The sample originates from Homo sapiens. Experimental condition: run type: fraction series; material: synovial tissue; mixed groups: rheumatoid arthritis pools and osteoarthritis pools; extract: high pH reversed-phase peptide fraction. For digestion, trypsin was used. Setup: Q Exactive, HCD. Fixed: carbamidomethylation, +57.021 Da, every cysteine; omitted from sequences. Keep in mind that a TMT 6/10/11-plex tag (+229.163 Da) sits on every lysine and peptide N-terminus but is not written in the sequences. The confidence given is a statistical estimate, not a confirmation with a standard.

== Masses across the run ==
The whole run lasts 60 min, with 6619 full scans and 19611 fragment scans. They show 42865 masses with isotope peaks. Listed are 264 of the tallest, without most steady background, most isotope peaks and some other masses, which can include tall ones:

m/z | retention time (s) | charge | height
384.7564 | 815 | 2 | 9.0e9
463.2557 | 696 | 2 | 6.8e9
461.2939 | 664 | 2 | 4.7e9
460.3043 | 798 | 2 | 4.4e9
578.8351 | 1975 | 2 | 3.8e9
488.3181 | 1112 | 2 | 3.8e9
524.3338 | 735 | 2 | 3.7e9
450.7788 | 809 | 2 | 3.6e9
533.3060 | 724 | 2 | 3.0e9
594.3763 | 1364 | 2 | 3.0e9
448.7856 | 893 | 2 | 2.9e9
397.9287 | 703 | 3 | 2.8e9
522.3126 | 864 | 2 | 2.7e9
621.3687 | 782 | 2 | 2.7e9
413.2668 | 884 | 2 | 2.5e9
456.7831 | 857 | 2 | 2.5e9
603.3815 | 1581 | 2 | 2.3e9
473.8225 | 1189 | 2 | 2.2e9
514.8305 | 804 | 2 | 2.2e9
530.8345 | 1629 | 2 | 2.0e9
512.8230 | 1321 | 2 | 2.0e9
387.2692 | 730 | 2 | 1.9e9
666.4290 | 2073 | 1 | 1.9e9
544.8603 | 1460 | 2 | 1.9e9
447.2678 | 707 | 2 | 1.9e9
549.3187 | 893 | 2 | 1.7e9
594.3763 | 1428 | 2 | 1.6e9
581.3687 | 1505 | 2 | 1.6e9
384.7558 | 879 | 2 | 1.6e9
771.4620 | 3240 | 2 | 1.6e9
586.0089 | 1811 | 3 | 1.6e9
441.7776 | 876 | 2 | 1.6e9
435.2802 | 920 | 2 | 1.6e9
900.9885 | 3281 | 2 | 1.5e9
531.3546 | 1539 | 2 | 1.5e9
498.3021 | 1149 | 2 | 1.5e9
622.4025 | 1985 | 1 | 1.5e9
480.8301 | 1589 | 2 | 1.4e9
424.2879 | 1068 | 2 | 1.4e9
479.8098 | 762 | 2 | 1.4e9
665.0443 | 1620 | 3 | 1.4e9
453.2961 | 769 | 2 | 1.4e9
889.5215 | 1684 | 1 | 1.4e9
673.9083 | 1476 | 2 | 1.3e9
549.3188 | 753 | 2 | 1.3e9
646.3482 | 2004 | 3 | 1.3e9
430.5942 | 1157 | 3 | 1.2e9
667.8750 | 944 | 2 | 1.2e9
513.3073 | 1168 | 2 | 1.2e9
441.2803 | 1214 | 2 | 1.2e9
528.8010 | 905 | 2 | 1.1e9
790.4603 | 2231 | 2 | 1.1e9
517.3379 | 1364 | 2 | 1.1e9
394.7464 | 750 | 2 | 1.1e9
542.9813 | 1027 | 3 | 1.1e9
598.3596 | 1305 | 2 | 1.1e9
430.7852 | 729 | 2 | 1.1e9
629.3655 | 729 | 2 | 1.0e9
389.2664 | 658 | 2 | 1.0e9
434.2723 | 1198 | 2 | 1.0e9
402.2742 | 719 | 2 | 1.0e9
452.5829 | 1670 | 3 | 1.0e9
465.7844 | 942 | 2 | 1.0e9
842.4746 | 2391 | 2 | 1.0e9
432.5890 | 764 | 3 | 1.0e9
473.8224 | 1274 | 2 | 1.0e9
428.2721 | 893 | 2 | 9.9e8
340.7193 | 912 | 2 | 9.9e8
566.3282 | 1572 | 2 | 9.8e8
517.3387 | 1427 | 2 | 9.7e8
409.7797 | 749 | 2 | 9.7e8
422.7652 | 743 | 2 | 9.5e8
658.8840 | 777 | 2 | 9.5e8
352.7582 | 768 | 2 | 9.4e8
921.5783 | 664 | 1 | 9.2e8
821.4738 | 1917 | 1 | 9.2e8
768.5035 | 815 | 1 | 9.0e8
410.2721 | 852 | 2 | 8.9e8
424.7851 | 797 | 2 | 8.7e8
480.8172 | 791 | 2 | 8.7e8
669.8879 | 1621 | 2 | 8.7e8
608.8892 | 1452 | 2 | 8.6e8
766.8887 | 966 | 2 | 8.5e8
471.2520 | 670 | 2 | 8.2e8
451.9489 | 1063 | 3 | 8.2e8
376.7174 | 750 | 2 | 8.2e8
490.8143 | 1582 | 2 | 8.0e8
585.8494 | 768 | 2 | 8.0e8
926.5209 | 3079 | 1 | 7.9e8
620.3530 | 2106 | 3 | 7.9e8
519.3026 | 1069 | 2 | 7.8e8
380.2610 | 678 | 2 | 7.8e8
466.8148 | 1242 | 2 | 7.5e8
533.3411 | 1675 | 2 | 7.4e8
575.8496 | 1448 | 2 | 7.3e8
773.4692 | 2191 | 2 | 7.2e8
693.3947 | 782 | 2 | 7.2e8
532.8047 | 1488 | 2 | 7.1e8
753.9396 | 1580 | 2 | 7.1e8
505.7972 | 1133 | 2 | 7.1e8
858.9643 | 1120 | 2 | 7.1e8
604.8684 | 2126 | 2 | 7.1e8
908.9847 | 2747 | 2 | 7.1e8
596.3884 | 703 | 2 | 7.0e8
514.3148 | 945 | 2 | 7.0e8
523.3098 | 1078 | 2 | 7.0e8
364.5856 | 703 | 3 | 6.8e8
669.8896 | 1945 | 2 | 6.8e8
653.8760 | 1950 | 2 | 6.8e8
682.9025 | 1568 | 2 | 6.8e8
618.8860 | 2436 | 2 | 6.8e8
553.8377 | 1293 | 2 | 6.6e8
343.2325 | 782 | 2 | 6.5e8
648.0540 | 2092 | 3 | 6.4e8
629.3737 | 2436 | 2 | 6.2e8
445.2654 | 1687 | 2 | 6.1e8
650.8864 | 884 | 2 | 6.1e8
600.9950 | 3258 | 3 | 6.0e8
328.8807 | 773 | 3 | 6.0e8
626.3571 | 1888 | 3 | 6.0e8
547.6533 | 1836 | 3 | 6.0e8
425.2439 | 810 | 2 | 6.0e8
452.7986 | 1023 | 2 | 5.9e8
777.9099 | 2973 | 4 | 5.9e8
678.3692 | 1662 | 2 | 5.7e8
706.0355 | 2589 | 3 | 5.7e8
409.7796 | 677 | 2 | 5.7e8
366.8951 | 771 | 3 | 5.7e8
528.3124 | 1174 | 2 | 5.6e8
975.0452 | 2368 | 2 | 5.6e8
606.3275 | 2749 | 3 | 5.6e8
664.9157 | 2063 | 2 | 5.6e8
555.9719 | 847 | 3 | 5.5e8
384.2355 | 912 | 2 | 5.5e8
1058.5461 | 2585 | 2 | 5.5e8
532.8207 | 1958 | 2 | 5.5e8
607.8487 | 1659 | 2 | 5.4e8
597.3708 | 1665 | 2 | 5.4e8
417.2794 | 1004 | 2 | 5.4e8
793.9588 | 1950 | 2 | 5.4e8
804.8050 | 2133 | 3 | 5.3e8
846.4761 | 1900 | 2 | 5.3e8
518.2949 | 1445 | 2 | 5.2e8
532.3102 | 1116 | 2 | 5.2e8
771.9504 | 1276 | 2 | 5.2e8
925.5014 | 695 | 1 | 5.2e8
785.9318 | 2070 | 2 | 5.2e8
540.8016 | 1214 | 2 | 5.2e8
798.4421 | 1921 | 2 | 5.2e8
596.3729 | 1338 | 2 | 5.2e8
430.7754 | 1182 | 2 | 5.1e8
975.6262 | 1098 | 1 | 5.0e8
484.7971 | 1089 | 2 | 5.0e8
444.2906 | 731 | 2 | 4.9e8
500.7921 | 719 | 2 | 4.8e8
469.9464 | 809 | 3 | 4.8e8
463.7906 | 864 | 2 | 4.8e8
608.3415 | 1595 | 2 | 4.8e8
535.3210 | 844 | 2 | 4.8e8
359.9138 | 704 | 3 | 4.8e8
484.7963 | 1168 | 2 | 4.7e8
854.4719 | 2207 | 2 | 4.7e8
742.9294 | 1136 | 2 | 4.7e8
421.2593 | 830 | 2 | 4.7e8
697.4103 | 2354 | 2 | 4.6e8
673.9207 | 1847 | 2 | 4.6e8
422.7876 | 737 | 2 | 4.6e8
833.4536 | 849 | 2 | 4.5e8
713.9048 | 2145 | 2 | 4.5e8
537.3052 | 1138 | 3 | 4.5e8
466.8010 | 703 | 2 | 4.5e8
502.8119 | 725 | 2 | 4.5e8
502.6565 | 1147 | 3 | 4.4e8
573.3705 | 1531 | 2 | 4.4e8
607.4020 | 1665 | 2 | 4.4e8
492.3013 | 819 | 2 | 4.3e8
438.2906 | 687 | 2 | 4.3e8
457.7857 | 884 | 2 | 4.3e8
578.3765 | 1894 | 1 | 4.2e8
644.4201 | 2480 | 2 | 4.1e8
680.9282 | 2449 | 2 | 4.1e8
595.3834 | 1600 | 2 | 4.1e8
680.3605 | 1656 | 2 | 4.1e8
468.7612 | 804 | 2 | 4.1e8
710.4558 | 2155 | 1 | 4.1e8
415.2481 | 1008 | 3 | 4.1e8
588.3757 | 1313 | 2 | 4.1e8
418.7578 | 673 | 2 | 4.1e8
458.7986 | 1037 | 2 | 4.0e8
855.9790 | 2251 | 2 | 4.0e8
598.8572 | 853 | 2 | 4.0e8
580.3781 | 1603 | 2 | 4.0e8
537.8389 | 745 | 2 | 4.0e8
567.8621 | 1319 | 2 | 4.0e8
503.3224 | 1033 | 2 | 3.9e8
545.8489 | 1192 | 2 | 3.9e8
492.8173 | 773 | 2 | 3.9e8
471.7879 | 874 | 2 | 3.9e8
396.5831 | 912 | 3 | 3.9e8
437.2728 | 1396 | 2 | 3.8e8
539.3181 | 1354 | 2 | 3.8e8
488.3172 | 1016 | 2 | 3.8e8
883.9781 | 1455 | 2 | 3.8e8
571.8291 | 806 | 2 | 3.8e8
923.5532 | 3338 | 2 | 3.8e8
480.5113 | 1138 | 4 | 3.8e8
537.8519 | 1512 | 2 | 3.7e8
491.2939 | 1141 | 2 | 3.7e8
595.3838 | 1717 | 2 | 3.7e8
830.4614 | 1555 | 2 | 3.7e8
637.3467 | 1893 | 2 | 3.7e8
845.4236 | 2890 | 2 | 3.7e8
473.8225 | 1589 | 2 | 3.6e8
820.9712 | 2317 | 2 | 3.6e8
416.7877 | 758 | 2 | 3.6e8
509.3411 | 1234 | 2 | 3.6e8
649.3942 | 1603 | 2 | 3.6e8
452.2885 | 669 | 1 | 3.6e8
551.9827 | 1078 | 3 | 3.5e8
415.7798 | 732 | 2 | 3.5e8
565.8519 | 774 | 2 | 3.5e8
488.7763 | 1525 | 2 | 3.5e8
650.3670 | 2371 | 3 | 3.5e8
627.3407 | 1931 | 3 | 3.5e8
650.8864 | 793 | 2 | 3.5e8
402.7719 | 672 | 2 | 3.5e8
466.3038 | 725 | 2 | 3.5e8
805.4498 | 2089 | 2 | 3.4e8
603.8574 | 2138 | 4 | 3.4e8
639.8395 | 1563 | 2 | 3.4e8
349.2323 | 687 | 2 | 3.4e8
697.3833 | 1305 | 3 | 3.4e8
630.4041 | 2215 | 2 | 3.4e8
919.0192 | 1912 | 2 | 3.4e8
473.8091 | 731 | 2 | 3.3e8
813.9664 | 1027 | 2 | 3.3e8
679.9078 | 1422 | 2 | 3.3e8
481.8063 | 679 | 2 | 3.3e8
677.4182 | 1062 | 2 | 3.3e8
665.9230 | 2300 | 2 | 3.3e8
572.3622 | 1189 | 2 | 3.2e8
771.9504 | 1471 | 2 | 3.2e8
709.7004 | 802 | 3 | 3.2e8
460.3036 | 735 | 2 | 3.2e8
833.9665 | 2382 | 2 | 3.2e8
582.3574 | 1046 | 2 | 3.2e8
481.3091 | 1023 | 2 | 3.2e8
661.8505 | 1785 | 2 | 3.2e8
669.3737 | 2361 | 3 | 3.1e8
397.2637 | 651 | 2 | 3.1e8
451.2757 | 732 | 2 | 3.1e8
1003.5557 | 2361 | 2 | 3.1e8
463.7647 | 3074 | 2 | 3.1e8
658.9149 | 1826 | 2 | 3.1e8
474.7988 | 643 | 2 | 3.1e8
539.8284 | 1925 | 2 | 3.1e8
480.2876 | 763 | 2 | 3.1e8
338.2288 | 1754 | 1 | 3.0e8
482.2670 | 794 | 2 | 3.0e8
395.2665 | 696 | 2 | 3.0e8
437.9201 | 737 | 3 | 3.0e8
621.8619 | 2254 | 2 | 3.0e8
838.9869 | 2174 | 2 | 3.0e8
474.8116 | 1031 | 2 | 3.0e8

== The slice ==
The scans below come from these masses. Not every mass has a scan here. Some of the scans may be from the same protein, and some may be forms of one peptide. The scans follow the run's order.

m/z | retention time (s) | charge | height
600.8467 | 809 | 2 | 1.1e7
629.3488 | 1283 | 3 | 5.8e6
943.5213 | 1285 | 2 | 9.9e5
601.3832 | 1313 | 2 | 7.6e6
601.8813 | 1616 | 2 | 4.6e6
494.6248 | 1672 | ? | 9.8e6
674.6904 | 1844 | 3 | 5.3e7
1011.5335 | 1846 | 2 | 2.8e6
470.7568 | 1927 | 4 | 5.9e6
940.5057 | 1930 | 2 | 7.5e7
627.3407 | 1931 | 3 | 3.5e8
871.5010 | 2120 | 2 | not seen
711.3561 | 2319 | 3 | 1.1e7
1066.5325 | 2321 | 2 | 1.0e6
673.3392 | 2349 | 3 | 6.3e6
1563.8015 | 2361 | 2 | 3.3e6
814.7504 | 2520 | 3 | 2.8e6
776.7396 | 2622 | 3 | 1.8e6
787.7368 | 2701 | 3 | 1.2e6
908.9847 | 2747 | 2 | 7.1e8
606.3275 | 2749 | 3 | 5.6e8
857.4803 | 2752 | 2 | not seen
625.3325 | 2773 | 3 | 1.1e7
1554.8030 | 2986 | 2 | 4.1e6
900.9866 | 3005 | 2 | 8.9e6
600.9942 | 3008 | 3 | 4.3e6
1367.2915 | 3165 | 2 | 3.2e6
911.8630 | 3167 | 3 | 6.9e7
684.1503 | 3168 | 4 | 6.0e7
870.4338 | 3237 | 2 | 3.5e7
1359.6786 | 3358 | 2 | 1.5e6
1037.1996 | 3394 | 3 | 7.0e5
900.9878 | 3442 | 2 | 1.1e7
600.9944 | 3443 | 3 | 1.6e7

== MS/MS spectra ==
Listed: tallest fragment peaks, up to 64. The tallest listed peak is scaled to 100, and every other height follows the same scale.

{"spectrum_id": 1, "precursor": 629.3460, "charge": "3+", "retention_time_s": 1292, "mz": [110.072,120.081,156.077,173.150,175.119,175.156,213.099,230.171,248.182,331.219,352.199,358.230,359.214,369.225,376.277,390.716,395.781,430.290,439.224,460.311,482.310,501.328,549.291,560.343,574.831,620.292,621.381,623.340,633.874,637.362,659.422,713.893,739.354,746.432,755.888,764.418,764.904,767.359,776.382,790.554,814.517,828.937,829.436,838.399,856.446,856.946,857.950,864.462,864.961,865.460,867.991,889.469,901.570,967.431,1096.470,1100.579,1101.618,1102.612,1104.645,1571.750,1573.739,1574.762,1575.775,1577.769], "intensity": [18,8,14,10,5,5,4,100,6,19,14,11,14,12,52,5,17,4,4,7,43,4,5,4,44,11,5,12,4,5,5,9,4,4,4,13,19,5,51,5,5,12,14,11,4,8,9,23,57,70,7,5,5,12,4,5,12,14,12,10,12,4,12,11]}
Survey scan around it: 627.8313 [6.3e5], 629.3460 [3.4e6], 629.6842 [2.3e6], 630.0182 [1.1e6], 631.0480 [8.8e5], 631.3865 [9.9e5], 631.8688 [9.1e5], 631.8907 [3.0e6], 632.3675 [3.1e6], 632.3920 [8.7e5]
First choice: ETCFAEEGKK
Assignment confidence: 0.90
Identified fragments: immonium F at 120.081, intact tag at 230.171, a1 at 331.219, b1 at 359.214, y1 at 376.277, y3^2 at 395.781, y6^2 at 560.343, b3 at 620.292, prec-H2O^3 at 623.340, y7^2 at 633.874, y8^2 at 713.893, b9^2 at 755.888, y9^2 at 764.418, b4 at 767.359, y3 at 790.554, b5 at 838.399, b6 at 967.431, b7 at 1096.470

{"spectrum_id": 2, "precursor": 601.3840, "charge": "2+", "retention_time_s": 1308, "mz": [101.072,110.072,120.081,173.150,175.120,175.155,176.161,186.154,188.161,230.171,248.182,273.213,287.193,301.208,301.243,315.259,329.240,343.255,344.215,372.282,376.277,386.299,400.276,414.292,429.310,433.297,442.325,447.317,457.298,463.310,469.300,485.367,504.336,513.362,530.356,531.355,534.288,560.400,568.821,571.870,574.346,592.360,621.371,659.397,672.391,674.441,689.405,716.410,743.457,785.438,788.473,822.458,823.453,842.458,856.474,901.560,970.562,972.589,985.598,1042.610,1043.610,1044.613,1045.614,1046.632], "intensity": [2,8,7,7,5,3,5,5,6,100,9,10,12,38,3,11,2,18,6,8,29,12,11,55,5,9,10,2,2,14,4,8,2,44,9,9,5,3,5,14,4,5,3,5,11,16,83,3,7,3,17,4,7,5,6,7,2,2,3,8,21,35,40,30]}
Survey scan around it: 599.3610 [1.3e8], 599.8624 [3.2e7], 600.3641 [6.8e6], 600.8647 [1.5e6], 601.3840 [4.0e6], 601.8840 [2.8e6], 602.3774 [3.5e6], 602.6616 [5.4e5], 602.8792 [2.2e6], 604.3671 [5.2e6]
First choice: AIVPESK
Assignment confidence: 0.90
Identified fragments: intact tag at 230.171, a1 at 273.213, b1 at 301.208, y1 at 376.277, a2 at 386.299, b2 at 414.292, y2 at 463.310, a3 at 485.367, b3 at 513.362, y3-H2O at 574.346, y4 at 689.405, y5 at 788.473, y6 at 901.560

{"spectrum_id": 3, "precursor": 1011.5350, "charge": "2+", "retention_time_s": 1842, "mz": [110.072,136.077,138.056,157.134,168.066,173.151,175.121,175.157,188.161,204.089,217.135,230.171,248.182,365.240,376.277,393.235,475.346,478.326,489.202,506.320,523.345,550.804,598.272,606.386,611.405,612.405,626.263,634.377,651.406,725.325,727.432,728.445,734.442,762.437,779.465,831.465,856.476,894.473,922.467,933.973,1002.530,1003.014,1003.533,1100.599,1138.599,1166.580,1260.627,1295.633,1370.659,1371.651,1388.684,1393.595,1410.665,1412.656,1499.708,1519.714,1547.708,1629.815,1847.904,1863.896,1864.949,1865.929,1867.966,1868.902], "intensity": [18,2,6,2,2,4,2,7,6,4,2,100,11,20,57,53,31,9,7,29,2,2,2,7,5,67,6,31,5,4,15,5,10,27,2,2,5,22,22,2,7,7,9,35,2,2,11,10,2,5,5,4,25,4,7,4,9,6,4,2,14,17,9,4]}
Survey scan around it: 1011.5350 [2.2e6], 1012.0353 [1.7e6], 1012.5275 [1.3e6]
First choice: YLQQCPFEDHVK
Assignment confidence: 0.99
Identified fragments: immonium H at 110.072, immonium Y at 136.077, intact tag at 230.171, a1 at 365.240, y1 at 376.277, b1 at 393.235, y2 at 475.346, a2 at 478.326, PFED internal at 489.202, b2 at 506.320, y7^2 at 550.804, a3 at 606.386, y3 at 612.405, PFEDH internal at 626.263, b3 at 634.377, PFEDHV internal at 725.325, y4 at 727.432, a4 at 734.442, b4 at 762.437, y5 at 856.476, a5 at 894.473, b5 at 922.467, prec-H2O^2 at 1002.530, prec-NH3^2 at 1003.014, y6 at 1003.533, y7 at 1100.599, a7 at 1138.599, b7 at 1166.580, y8 at 1260.627, b8 at 1295.633, y9-NH3 at 1371.651, y9 at 1388.684, b9 at 1410.665, y10-NH3 at 1499.708, b10 at 1547.708, y11 at 1629.815

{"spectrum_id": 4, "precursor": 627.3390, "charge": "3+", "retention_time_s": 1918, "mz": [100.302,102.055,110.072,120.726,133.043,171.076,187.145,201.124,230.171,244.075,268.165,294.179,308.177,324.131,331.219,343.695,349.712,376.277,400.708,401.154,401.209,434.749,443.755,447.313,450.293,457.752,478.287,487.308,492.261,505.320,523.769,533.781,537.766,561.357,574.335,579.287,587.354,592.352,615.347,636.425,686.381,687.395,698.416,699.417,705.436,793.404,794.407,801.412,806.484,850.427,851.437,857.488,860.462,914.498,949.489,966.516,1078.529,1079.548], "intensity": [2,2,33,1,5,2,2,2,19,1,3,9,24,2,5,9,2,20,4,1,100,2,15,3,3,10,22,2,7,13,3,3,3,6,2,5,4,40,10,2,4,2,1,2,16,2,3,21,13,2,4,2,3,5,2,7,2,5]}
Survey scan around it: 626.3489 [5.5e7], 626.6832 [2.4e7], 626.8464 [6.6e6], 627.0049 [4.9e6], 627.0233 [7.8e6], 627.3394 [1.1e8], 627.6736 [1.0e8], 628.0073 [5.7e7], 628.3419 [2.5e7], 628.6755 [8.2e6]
First choice: TFHADICTLSEK
Assignment confidence: 0.99
Identified fragments: immonium E at 102.055, immonium H at 110.072, immonium C(cam) at 133.043, LS internal at 201.124, intact tag at 230.171, b3^2 at 308.177, HAD internal at 324.131, b1 at 331.219, b4^2 at 343.695, y1 at 376.277, b5^2 at 401.209, a2 at 450.293, b6^2 at 457.752, b2 at 478.287, y2-H2O at 487.308, y2 at 505.320, b7^2 at 537.766, b8-H2O^2 at 579.287, a3 at 587.354, y3 at 592.352, b3 at 615.347, b4 at 686.381, y4 at 705.436, b5 at 801.412, y5 at 806.484, b6 at 914.498, y6-NH3 at 949.489, y6 at 966.516

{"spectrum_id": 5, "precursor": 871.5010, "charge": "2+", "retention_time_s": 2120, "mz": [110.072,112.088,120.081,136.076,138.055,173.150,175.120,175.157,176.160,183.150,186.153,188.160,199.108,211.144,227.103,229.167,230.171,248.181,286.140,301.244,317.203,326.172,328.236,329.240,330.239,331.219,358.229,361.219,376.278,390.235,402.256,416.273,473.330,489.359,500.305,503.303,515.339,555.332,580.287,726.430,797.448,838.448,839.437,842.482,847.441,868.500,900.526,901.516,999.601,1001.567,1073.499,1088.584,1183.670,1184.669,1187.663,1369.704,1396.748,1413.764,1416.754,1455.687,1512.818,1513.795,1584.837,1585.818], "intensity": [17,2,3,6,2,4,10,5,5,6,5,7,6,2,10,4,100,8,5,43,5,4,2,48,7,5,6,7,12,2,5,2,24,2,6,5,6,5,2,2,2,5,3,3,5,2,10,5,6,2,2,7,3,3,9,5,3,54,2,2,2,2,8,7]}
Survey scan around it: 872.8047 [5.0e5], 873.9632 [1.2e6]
First choice: VPQ(deam)VSTPTLVEVSR
Assignment confidence: 0.95
Identified fragments: immonium R-NH3 at 112.088, y1 at 175.120, intact tag at 230.171, STP internal at 286.140, a1 at 301.244, PQ(deam)V internal at 326.172, b1 at 329.240, y3 at 361.219, b3 at 555.332, b6 at 842.482, y8 at 900.526, y9 at 1001.567, y10 at 1088.584, y11 at 1187.663, y13-NH3 at 1396.748, y13 at 1413.764

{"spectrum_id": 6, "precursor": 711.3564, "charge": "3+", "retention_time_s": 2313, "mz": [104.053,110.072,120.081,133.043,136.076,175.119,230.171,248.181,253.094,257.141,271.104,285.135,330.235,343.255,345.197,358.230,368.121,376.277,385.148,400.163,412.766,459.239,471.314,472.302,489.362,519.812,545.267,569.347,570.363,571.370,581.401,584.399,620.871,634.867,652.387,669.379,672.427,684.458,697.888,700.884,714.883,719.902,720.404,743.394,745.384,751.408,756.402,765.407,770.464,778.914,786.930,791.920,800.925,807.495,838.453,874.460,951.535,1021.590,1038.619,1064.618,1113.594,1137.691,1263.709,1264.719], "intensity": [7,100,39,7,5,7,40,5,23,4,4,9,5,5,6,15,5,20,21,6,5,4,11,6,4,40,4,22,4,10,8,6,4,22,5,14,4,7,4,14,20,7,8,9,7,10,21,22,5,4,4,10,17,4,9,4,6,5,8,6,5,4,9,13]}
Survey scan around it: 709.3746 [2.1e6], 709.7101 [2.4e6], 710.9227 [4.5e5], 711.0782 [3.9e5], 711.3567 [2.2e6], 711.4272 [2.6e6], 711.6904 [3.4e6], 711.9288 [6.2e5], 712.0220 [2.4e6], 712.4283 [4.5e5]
First choice: LVRPEVDVMCTAFHDN
Assignment confidence: 0.99
Identified fragments: immonium M at 104.053, immonium H at 110.072, immonium F at 120.081, immonium C(cam) at 133.043, intact tag at 230.171, HD internal at 253.094, FH-CO internal at 257.141, FH internal at 285.135, b1 at 343.255, y3-NH3 at 368.121, y3 at 385.148, FHD internal at 400.163, b5^2 at 412.766, b7^2 at 519.812, b8^2 at 569.347, b3-NH3 at 581.401, b9^2 at 634.867, b10^2 at 714.883, b11-H2O^2 at 756.402, b11^2 at 765.407, b12-H2O^2 at 791.920, b12^2 at 800.925, b5-NH3 at 807.495, b13^2 at 874.460, b7-NH3 at 1021.590, b7 at 1038.619, b8 at 1137.691

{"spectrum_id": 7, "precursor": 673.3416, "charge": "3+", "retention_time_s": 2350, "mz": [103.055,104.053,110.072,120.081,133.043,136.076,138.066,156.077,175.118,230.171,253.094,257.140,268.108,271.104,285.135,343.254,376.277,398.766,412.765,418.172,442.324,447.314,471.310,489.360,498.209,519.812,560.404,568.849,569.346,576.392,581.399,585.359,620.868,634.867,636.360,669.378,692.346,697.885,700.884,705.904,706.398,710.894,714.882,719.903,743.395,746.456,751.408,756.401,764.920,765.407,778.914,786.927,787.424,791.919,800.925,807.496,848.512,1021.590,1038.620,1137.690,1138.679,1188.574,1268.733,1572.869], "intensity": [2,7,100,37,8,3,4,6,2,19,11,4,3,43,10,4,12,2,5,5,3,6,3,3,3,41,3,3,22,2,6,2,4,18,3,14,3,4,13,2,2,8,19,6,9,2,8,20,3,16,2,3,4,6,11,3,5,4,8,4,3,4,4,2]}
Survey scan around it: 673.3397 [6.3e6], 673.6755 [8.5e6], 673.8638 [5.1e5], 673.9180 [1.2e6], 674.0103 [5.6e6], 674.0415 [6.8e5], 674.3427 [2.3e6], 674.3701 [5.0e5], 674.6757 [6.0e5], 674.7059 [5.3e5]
Relative to scan 6, the neutral mass is about 114.04 Da lighter. Recurring here: that scan's b7, b7^2, b8, b8^2, b9^2, b10^2, b11^2 and b12^2. Shifted by that mass: that scan's y3 to 271.104 (y2 here).
First choice: LVRPEVDVMCTAFHD
Assignment confidence: 0.99
Identified fragments: immonium M at 104.053, immonium H at 110.072, immonium F at 120.081, immonium C(cam) at 133.043, intact tag at 230.171, y2-H2O at 253.094, FH-CO internal at 257.140, y2 at 271.104, FH internal at 285.135, b1 at 343.254, b5^2 at 412.765, y3 at 418.172, b2 at 442.324, b7^2 at 519.812, b8^2 at 569.346, b3-NH3 at 581.399, b9^2 at 634.867, b10^2 at 714.882, b11-H2O^2 at 756.401, b11^2 at 765.407, b12-H2O^2 at 791.919, b12^2 at 800.925, b5-NH3 at 807.496, b7-NH3 at 1021.590, b7 at 1038.620, b8 at 1137.690, b9 at 1268.733

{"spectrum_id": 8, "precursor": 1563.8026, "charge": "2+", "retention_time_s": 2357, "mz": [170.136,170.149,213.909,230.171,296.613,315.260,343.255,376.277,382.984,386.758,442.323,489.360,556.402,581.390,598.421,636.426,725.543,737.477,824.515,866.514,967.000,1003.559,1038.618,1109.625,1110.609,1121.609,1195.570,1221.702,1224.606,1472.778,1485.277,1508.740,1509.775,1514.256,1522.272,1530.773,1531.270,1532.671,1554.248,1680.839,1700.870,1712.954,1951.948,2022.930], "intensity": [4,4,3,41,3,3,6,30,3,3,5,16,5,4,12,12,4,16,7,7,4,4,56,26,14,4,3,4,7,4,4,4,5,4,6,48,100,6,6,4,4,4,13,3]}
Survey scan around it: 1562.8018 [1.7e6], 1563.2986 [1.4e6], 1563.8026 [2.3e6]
First choice: LVRPEVDVM(ox)CTAFHDNEETFLK selected as M+2
Assignment confidence: 0.99
Identified fragments: intact tag at 230.171, a1 at 315.260, b1 at 343.255, y1 at 376.277, b2 at 442.323, y2 at 489.360, b3-NH3 at 581.390, b3 at 598.421, y3 at 636.426, y4 at 737.477, b5 at 824.515, y5 at 866.514, b7 at 1038.618, y7 at 1109.625, y10 at 1508.740, y12 at 1680.839

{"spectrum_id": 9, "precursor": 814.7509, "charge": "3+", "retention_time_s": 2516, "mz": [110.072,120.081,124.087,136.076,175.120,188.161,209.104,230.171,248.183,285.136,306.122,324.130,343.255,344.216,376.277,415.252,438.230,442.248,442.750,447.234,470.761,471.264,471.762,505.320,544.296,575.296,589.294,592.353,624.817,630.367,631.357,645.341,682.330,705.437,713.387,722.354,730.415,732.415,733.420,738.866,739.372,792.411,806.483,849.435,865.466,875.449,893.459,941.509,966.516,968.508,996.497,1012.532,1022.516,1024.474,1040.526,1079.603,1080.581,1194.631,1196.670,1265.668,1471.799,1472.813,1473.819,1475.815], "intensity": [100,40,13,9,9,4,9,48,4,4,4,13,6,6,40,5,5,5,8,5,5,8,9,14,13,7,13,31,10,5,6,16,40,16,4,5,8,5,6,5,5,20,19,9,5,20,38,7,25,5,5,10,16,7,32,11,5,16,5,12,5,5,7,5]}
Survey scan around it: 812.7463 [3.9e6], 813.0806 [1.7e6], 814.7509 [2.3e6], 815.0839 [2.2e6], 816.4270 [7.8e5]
Compared with scan 4, this peptide measures about 562.24 Da heavier. Shared peaks include that scan's y1, y2, y3, y4, y5 and y6. Moved by the same mass, divided by the ion's charge: that scan's b1 to 893.459 (b6 here), b2 to 1040.526 (b7 here), b3^2 to 589.294 (b8^2 here), b4^2 to 624.817 (b9^2 here), b5^2 to 682.330 (b10^2 here).
First choice: NAETFTFHADICTLSEK
Assignment confidence: 0.99
Identified fragments: immonium H at 110.072, immonium F at 120.081, HA internal at 209.104, intact tag at 230.171, FH internal at 285.136, HAD internal at 324.130, b1 at 344.216, y1 at 376.277, b2 at 415.252, y2 at 505.320, b3 at 544.296, b8^2 at 589.294, y3 at 592.353, b9^2 at 624.817, b4 at 645.341, b10^2 at 682.330, y4 at 705.437, b11^2 at 738.866, b11^2 M+1 at 739.372, b5 at 792.411, y5 at 806.483, a6 at 865.466, b6-H2O at 875.449, b6 at 893.459, y6 at 966.516, a7 at 1012.532, b7-H2O at 1022.516, b7 at 1040.526, y7 at 1079.603, y8 at 1194.631, y9 at 1265.668

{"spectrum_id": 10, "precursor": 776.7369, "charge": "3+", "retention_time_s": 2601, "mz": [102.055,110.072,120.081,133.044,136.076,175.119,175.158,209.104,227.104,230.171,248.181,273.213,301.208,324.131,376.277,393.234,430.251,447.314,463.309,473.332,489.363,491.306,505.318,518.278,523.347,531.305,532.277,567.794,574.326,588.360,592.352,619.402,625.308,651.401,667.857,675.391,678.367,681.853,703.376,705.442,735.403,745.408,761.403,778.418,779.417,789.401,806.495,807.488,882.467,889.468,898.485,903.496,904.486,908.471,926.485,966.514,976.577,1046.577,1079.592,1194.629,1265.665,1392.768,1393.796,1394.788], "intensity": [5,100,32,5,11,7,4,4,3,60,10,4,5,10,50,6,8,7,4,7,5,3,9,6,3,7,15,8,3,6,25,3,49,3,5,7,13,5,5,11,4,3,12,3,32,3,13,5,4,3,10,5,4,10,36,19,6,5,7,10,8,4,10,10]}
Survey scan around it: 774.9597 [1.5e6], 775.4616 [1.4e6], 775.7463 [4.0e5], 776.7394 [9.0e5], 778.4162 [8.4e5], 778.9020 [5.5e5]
Relative to scan 9, this peptide measures about 114.04 Da lighter. Shared peaks include that scan's y1, y2, y3, y4, y6, y7, y8 and y9. Shifted by that mass: that scan's b2 to 301.208 (b1 here), b3 to 430.251 (b2 here), b4 to 531.305 (b3 here), b5 to 678.367 (b4 here), b6 to 779.417 (b5 here).
First choice: AETFTFHADICTLSEK
Assignment confidence: 0.99
Identified fragments: immonium E at 102.055, immonium H at 110.072, immonium F at 120.081, immonium C(cam) at 133.044, HA internal at 209.104, intact tag at 230.171, a1 at 273.213, b1 at 301.208, HAD internal at 324.131, y1 at 376.277, b2 at 430.251, y2 at 505.318, b3 at 531.305, b7^2 at 532.277, b8^2 at 567.794, y3 at 592.352, b9^2 at 625.308, b4 at 678.367, b10^2 at 681.853, y4 at 705.442, b5-H2O at 761.403, b5 at 779.417, a6 at 898.485, b6-H2O at 908.471, b6 at 926.485, y6 at 966.514, y7 at 1079.592, y8 at 1194.629, y9 at 1265.665

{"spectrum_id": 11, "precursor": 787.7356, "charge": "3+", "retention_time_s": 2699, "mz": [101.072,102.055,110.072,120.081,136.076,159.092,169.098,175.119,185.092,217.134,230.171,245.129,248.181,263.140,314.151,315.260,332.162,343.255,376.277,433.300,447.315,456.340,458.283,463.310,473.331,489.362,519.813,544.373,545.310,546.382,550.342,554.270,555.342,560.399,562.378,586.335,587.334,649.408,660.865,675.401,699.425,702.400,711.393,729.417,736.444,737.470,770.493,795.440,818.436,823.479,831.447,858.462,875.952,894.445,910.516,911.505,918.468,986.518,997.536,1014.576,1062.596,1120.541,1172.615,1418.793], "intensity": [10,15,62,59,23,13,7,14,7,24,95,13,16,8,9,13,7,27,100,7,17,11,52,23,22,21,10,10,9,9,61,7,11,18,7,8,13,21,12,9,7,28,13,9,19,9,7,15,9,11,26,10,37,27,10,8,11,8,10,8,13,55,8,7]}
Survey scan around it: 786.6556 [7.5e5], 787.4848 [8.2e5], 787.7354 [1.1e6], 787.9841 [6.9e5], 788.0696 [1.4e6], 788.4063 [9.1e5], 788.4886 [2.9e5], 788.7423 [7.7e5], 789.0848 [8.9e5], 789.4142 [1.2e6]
First choice: LDPFESSDPFSSSSVSSK
Assignment confidence: 0.99
Identified fragments: immonium E at 102.055, immonium F at 120.081, PF-CO internal at 217.134, intact tag at 230.171, PF internal at 245.129, PFS-H2O internal at 314.151, a1 at 315.260, PFS internal at 332.162, b1 at 343.255, y1 at 376.277, b2 at 458.283, y2 at 463.310, y3 at 550.342, b3 at 555.342, y4 at 649.408, b4 at 702.400, y5 at 736.444, y6 at 823.479, b5 at 831.447, y7 at 910.516, b6 at 918.468, y8 at 997.536, b8 at 1120.541

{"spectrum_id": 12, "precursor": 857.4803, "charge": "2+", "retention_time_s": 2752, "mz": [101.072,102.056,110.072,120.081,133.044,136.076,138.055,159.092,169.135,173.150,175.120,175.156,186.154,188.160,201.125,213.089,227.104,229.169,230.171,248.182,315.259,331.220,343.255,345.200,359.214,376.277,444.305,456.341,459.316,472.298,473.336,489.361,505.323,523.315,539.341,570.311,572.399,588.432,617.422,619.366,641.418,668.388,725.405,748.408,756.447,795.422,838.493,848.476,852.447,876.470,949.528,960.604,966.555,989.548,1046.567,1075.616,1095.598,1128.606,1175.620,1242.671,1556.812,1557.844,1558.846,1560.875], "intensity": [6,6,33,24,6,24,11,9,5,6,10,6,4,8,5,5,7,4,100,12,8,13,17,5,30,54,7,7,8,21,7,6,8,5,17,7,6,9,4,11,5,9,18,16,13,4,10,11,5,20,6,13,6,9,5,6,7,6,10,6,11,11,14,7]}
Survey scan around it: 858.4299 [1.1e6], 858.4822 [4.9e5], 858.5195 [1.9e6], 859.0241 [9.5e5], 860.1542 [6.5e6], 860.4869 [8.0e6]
First choice: ELFEQLGEYK
Assignment confidence: 0.99
Identified fragments: immonium Q at 101.072, immonium E at 102.056, immonium F at 120.081, immonium Y at 136.076, intact tag at 230.171, a1 at 331.220, b1 at 359.214, y1 at 376.277, a2 at 444.305, b2 at 472.298, y2 at 539.341, b3 at 619.366, y3 at 668.388, y4 at 725.405, b4 at 748.408, y5 at 838.493, prec-H2O^2 at 848.476, b5 at 876.470, y6-NH3 at 949.528, y6 at 966.555, b6 at 989.548, b7 at 1046.567, y7 at 1095.598, b8 at 1175.620, y8 at 1242.671

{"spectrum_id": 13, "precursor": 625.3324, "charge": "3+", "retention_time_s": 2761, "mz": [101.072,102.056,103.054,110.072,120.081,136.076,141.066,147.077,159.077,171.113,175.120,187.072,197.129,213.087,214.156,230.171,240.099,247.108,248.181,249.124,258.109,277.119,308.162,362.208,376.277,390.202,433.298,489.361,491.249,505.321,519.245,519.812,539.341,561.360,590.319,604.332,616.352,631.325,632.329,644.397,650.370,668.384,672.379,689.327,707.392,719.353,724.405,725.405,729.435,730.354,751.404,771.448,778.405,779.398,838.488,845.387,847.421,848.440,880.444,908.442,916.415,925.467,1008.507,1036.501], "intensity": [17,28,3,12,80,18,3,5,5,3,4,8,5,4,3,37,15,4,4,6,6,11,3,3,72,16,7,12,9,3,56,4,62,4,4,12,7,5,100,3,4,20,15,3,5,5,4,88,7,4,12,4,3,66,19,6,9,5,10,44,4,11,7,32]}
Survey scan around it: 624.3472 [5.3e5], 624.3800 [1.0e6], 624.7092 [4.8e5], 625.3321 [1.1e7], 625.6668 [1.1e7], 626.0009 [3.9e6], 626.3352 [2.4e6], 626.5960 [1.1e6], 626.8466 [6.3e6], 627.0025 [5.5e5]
Relative to scan 12, the neutral mass is about 160.03 Da heavier. The peaks in common include scan 12's y1, y2, y3, y4 and y5. Shifted by that mass: that scan's b1 to 519.245 (b2 here), b2 to 632.329 (b3 here), b3 to 779.398 (b4 here), b4 to 908.442 (b5 here), b5 to 1036.501 (b6 here).
First choice: CELFEQLGEYK
Assignment confidence: 0.99
Identified fragments: immonium Q at 101.072, immonium E at 102.056, immonium F at 120.081, immonium Y at 136.076, GE-CO internal at 159.077, LG internal at 171.113, GE internal at 187.072, intact tag at 230.171, EQ-H2O internal at 240.099, FE-CO internal at 249.124, EQ internal at 258.109, FE internal at 277.119, a1 at 362.208, y1 at 376.277, b1 at 390.202, a2 at 491.249, b2 at 519.245, y2 at 539.341, a3 at 604.332, b3 at 632.329, y3-H2O at 650.370, y3 at 668.384, y4-H2O at 707.392, y4 at 725.405, a4 at 751.404, b4 at 779.398, y5 at 838.488, a5 at 880.444, b5 at 908.442, a6 at 1008.507, b6 at 1036.501

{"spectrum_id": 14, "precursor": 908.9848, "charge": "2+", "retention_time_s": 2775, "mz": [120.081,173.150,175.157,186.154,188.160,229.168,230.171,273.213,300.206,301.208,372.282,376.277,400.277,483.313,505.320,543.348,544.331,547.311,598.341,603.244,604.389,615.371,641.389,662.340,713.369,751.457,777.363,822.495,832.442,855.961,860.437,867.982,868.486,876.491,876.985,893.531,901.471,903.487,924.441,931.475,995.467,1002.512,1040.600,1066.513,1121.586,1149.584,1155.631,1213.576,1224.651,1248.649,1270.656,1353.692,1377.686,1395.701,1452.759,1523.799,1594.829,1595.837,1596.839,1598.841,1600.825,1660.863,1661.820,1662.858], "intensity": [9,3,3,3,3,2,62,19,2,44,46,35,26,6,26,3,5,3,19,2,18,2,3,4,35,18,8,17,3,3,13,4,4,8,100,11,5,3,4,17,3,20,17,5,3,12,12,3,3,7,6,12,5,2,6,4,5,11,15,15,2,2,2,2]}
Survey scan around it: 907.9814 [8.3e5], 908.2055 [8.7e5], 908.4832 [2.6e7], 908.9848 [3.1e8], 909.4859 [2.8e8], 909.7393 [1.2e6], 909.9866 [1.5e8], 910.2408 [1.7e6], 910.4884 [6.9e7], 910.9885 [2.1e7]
First choice: AVM(ox)DDFAAFVEK
Assignment confidence: 0.99
Identified fragments: immonium F at 120.081, intact tag at 230.171, a1 at 273.213, b1 at 301.208, a2 at 372.282, y1 at 376.277, b2 at 400.277, b3-CH4SO at 483.313, y2 at 505.320, b3 at 547.311, b4-CH4SO at 598.341, y3 at 604.389, b4 at 662.340, b5-CH4SO at 713.369, y4 at 751.457, b5 at 777.363, y5 at 822.495, b6-CH4SO at 860.437, prec-CH4SO^2 at 876.985, y6 at 893.531, b6 at 924.441, b7-CH4SO at 931.475, b7 at 995.467, b8-CH4SO at 1002.512, y7 at 1040.600, b8 at 1066.513, b9-CH4SO at 1149.584, y8 at 1155.631, b9 at 1213.576, b10-CH4SO at 1248.649, y9 at 1270.656, y10-CH4SO at 1353.692, b11-CH4SO at 1377.686, y11-CH4SO at 1452.759

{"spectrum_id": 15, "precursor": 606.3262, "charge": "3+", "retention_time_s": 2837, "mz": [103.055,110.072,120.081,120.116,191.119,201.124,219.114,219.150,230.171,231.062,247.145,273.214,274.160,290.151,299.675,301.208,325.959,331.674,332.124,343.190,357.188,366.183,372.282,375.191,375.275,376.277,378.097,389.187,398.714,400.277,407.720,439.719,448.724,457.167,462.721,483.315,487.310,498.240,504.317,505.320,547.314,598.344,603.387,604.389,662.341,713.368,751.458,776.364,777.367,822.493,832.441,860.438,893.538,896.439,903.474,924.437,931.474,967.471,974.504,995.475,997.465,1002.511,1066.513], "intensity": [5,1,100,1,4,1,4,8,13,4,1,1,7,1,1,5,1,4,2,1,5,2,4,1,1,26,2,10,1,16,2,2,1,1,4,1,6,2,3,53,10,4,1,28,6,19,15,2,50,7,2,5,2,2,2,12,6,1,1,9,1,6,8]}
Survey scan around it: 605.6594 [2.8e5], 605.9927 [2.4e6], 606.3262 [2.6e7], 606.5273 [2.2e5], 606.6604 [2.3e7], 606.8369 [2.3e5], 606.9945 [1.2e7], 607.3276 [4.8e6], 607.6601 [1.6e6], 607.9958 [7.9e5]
The same neutral mass as scan 14, in a different charge state. Recurring here: that scan's b7, b8, y1, y2, y3, y4, y5 and y6.
First choice: AVM(ox)DDFAAFVEK
Assignment confidence: 0.99
Identified fragments: immonium F at 120.081, FA-CO internal at 191.119, FA internal at 219.114, FV-CO internal at 219.150, intact tag at 230.171, DD internal at 231.062, FV internal at 247.145, a1 at 273.214, FAA internal at 290.151, b1 at 301.208, a2 at 372.282, y1 at 376.277, M(ox)DD internal at 378.097, b2 at 400.277, b3-CH4SO at 483.315, y2-H2O at 487.310, y2 at 505.320, b3 at 547.314, b4-CH4SO at 598.344, y3 at 604.389, b4 at 662.341, b5-CH4SO at 713.368, y4 at 751.458, b5 at 777.367, y5 at 822.493, b6-CH4SO at 860.438, y6 at 893.538, a6 at 896.439, b6 at 924.437, b7-CH4SO at 931.474, b7 at 995.475, b8-CH4SO at 1002.511, b8 at 1066.513

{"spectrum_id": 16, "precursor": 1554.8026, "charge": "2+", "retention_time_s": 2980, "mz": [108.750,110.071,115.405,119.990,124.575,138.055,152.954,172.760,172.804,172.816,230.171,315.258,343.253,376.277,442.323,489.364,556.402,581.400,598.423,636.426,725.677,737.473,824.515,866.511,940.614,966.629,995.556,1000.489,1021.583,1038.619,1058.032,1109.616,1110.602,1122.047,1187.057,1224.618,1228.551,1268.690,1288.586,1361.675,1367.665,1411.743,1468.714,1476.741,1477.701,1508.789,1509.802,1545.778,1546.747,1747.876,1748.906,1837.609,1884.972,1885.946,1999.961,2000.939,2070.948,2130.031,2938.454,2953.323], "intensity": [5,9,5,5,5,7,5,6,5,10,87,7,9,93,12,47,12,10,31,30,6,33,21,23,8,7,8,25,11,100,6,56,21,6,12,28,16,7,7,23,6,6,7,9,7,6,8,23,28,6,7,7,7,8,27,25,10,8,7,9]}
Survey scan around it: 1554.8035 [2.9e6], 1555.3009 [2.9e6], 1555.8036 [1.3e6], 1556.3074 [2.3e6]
Against scan 6, this peptide measures about 976.54 Da heavier. Recurring here: that scan's b1 and b7. Shifted by that mass: that scan's y3 to 1361.675 (y9 here).
First choice: LVRPEVDVMCTAFHDNEETFLK
Assignment confidence: 0.99
Identified fragments: immonium H at 110.071, intact tag at 230.171, a1 at 315.258, b1 at 343.253, y1 at 376.277, b2 at 442.323, y2 at 489.364, b3-NH3 at 581.400, b3 at 598.423, y3 at 636.426, y4 at 737.473, b5 at 824.515, y5 at 866.511, y6 at 995.556, b15^2 at 1000.489, b7-NH3 at 1021.583, b7 at 1038.619, y7 at 1109.616, b17^2 at 1122.047, y8 at 1224.618, b19-NH3^2 at 1228.551, y9 at 1361.675, b10-NH3 at 1411.743, prec-H2O^2 at 1545.778, b13 at 1747.876, b14 at 1884.972, b15 at 1999.961, y15 at 2070.948

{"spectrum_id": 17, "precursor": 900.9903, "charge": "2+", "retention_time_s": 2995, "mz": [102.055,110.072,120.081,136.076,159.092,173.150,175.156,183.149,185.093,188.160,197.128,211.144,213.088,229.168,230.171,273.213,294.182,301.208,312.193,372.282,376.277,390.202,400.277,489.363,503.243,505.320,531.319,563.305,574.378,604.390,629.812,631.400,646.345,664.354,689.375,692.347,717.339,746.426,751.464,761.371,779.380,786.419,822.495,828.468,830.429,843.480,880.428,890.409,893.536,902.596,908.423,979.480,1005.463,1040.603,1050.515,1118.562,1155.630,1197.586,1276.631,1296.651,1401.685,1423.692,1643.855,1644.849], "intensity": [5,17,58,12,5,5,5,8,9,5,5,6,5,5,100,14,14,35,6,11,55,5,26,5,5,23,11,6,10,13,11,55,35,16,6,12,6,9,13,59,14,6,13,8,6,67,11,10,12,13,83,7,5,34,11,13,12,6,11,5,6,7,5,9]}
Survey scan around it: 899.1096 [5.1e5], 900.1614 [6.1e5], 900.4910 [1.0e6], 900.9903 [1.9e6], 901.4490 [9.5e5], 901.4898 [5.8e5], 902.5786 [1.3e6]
Relative to scan 14, the neutral mass is about 15.99 Da lighter. The peaks in common include scan 14's y1, y2, y3, y4, y5, y6, y7 and y8. Moved by the same mass: that scan's b3 to 531.319, b4 to 646.345, b5 to 761.371, b7 to 979.480, b8 to 1050.515.
First choice: AVMDDFAAFVEK
Assignment confidence: 0.99
Identified fragments: immonium E at 102.055, immonium F at 120.081, intact tag at 230.171, a1 at 273.213, b1 at 301.208, a2 at 372.282, y1 at 376.277, b2 at 400.277, y2 at 505.320, b3 at 531.319, y3 at 604.390, b4 at 646.345, y10-H2O^2 at 692.347, y4 at 751.464, b5 at 761.371, y5 at 822.495, y6 at 893.536, b7 at 979.480, y7 at 1040.603, b8 at 1050.515, y8 at 1155.630, b9 at 1197.586, b10 at 1296.651, y10 at 1401.685

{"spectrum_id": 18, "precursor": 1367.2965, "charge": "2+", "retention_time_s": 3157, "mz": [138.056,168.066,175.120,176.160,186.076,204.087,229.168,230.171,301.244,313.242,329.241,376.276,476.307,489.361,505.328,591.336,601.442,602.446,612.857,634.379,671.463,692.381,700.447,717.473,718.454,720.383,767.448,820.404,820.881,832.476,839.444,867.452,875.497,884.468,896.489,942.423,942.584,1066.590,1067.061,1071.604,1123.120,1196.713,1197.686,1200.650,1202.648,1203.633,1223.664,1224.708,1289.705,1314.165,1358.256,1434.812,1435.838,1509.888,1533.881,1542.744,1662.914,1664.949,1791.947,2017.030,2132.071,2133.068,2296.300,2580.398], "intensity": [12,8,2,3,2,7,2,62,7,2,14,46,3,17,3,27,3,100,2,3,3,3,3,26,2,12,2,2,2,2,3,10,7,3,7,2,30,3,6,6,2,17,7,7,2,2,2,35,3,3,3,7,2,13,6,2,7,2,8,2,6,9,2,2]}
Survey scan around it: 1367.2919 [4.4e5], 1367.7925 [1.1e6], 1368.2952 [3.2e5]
First choice: VFDEFKPLVEEPQN(deam)LIK
Assignment confidence: 0.99
Identified fragments: intact tag at 230.171, a1 at 301.244, b1 at 329.241, y1 at 376.276, b2 at 476.307, y2 at 489.361, b3 at 591.336, y3 at 602.446, EFK internal at 634.379, a4 at 692.381, y4-NH3 at 700.447, y4 at 717.473, b4 at 720.383, b9^2 at 767.448, b5 at 867.452, b11^2 at 896.489, y6 at 942.584, b14^2 at 1066.590, y7 at 1071.604, b15^2 at 1123.120, a6 at 1196.713, y8 at 1200.650, b6 at 1224.708, prec-H2O^2 at 1358.256, b8 at 1434.812, y11 at 1509.888, b9 at 1533.881

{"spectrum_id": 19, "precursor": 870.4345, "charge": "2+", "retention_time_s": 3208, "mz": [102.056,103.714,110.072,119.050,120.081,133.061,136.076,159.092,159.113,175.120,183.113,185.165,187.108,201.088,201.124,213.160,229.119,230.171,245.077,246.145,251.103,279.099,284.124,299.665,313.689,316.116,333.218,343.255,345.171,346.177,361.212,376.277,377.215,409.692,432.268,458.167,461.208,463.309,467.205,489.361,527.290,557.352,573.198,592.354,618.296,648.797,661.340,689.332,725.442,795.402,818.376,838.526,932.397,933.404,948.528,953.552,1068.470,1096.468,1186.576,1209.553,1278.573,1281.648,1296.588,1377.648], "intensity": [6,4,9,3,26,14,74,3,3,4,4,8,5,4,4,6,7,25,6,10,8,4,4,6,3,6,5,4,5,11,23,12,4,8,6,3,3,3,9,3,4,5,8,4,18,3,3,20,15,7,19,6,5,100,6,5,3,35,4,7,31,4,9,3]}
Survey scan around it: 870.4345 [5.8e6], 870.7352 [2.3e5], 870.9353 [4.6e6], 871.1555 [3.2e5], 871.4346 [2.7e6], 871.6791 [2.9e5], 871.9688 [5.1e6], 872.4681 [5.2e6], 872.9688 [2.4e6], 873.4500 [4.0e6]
First choice: MPCAEDYLSVVLN
Assignment confidence: 0.99
Identified fragments: immonium E at 102.056, y1 at 133.061, immonium Y at 136.076, SV-CO internal at 159.113, LS-H2O internal at 183.113, VL-CO internal at 185.165, SV internal at 187.108, AE internal at 201.088, LS internal at 201.124, VL internal at 213.160, y2-NH3 at 229.119, intact tag at 230.171, ED internal at 245.077, y2 at 246.145, DY-CO internal at 251.103, DY internal at 279.099, AED internal at 316.116, a1 at 333.218, b1 at 361.212, PCAED internal at 573.198, b3 at 618.296, a4 at 661.340, b4 at 689.332, b5 at 818.376, b6 at 933.404, a7 at 1068.470, b7 at 1096.468, b8 at 1209.553, b9-H2O at 1278.573, b9 at 1296.588, b10-H2O at 1377.648

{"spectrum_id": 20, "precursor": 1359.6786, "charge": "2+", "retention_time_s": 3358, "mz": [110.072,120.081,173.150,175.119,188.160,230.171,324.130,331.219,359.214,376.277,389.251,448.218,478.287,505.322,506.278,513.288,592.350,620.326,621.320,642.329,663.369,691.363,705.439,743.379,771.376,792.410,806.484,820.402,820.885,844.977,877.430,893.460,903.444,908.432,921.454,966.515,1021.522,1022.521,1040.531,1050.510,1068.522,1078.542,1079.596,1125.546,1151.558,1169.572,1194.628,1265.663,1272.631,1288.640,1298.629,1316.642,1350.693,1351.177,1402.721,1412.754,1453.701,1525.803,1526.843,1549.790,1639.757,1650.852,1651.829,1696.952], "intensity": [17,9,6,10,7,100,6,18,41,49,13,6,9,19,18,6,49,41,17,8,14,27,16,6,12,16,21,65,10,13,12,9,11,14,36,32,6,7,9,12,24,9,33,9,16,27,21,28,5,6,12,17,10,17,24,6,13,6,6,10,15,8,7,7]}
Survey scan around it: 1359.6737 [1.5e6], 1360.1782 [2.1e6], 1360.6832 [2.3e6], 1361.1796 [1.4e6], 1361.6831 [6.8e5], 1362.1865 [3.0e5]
Relative to scan 9, this peptide measures about 276.11 Da heavier. Shared peaks include scan 9's y2, y3, y4, y5, y6, y7, y8 and y9. Moved by the same mass: scan 9's b1 to 620.326 (b3 here), b2 to 691.363 (b4 here), b3 to 820.402 (b5 here), b4 to 921.454 (b6 here), b5 to 1068.522 (b7 here).
First choice: EFNAETFTFHADICTLSEK
Assignment confidence: 0.99
Identified fragments: immonium H at 110.072, immonium F at 120.081, intact tag at 230.171, HAD internal at 324.130, a1 at 331.219, b1 at 359.214, y1 at 376.277, a2 at 478.287, y2 at 505.322, b2 at 506.278, y3 at 592.350, b3 at 620.326, a4 at 663.369, b4 at 691.363, y4 at 705.439, a5 at 792.410, y5 at 806.484, b5 at 820.402, a6 at 893.460, b6-H2O at 903.444, b6 at 921.454, y6 at 966.515, a7 at 1040.531, b7-H2O at 1050.510, b7 at 1068.522, y7 at 1079.596, b8-H2O at 1151.558, b8 at 1169.572, y8 at 1194.628, y9 at 1265.663, a9 at 1288.640, b9-H2O at 1298.629, b9 at 1316.642, prec-NH3^2 at 1351.177, y10 at 1402.721, b10 at 1453.701, y11 at 1549.790, b12 at 1639.757, y12 at 1650.852

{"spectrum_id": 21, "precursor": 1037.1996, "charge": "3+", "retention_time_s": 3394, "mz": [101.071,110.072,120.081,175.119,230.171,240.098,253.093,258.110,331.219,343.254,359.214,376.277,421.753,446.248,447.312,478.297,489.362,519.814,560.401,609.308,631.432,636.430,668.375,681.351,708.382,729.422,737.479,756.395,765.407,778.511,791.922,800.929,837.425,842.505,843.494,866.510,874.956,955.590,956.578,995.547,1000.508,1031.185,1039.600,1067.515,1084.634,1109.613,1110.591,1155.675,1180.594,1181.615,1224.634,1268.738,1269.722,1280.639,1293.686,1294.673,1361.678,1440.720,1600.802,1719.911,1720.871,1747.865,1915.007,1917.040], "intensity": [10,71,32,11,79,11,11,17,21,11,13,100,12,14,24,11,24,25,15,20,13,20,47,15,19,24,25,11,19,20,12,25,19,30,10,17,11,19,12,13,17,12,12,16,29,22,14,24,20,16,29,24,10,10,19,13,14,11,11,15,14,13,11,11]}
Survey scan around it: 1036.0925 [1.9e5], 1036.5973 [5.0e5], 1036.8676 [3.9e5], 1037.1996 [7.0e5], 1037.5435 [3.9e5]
First choice: LVRPEVDVMCTAFHDNEETFLK selected as M+1
Assignment confidence: 0.75
Other contenders: LVRPEVDVMCTAFHDN(deam)EETFLK, 0.05
The extra dalton could be deamidation or an isotope peak.
Identified fragments, taking the likeliest candidate: immonium H at 110.072, immonium F at 120.081, intact tag at 230.171, HD internal at 253.093, b1 at 343.254, y1 at 376.277, y2 at 489.362, b7^2 at 519.814, y3 at 636.430, y9^2 at 681.351, y4 at 737.479, b11-H2O^2 at 756.395, b11^2 at 765.407, b12-H2O^2 at 791.922, b12^2 at 800.929, y5 at 866.510, y6 at 995.547, b15^2 at 1000.508, prec-NH3^3 at 1031.185, y7 at 1109.613, y8 at 1224.634, b9 at 1268.738, y9 at 1361.678

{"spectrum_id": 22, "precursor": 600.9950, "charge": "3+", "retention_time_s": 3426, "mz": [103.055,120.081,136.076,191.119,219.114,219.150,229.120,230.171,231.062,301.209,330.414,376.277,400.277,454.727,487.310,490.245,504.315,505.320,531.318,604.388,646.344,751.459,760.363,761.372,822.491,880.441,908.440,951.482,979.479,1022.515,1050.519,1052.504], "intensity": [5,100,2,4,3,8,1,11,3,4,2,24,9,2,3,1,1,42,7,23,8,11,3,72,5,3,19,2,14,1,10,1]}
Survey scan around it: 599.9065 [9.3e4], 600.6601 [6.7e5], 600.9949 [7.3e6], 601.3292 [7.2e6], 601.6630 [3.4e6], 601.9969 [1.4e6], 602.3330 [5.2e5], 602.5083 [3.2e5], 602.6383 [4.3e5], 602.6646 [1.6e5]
The same neutral mass as scan 17, at another charge, but 7 min later. Recurring here: scan 17's b5, b7, b8, y1, y2, y3, y4 and y5.
First choice: AVMDDFAAFVEK
Assignment confidence: 0.99
Identified fragments: immonium F at 120.081, FA-CO internal at 191.119, FA internal at 219.114, VE internal at 229.120, intact tag at 230.171, DD internal at 231.062, b1 at 301.209, y1 at 376.277, b2 at 400.277, y2-H2O at 487.310, y2 at 505.320, b3 at 531.318, y3 at 604.388, b4 at 646.344, y4 at 751.459, b5 at 761.372, y5 at 822.491, a6 at 880.441, b6 at 908.440, a7 at 951.482, b7 at 979.479, a8 at 1022.515, b8 at 1050.519

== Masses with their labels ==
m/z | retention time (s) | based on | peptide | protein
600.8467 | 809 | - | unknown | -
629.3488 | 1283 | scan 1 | ETCFAEEGKK | ALB
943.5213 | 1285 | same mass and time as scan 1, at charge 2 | ETCFAEEGKK | ALB
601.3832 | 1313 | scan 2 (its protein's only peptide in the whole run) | AIVPESK | PLPP3 (rests on one peptide)
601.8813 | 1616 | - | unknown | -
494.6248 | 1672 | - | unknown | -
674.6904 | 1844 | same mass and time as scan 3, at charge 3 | YLQQCPFEDHVK | ALB
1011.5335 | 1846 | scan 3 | YLQQCPFEDHVK | ALB
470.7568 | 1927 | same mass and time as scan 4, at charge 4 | TFHADICTLSEK | ALB
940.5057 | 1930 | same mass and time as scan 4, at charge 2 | TFHADICTLSEK | ALB
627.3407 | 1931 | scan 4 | TFHADICTLSEK | ALB
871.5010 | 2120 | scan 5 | VPQ(deam)VSTPTLVEVSR | ALB
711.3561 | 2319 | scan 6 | LVRPEVDVMCTAFHDN | ALB
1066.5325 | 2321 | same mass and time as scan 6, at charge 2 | LVRPEVDVMCTAFHDN | ALB
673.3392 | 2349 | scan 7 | LVRPEVDVMCTAFHD | ALB
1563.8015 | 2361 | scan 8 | LVRPEVDVM(ox)CTAFHDNEETFLK selected as M+2 | ALB
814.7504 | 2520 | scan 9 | NAETFTFHADICTLSEK | ALB
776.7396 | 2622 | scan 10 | AETFTFHADICTLSEK | ALB
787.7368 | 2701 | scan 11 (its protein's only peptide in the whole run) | LDPFESSDPFSSSSVSSK | EPS15L1 (rests on one peptide)
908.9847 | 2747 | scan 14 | AVM(ox)DDFAAFVEK | ALB
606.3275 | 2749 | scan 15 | AVM(ox)DDFAAFVEK | ALB
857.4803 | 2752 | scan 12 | ELFEQLGEYK | ALB
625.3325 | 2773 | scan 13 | CELFEQLGEYK | ALB
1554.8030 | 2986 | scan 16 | LVRPEVDVMCTAFHDNEETFLK | ALB
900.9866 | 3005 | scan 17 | AVMDDFAAFVEK | ALB
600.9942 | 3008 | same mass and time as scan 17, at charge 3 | AVMDDFAAFVEK | ALB
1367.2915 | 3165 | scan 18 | VFDEFKPLVEEPQN(deam)LIK | ALB
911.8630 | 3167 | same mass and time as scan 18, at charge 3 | VFDEFKPLVEEPQN(deam)LIK | ALB
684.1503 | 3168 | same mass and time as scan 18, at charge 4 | VFDEFKPLVEEPQN(deam)LIK | ALB
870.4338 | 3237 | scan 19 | MPCAEDYLSVVLN | ALB
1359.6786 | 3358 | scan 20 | EFNAETFTFHADICTLSEK | ALB
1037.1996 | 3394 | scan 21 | LVRPEVDVMCTAFHDNEETFLK selected as M+1 (uncertain) | ALB, if the peptide is right
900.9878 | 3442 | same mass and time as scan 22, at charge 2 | AVMDDFAAFVEK | ALB
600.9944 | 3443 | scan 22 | AVMDDFAAFVEK | ALB

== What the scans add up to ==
- Scans 1, 3, 4, 5, 6, 7, 8, 9, 10, 12, 13, 14, 15, 16, 17, 18, 19, 20 and 22: 15 peptides of Albumin (ALB, P02768). These scans cover residues 54-65, 139-160, 397-413, 416-426, 439-452, 470-482, 525-543, 570-581 and 589-598 of its 609 residues. Scan 21 may belong here too.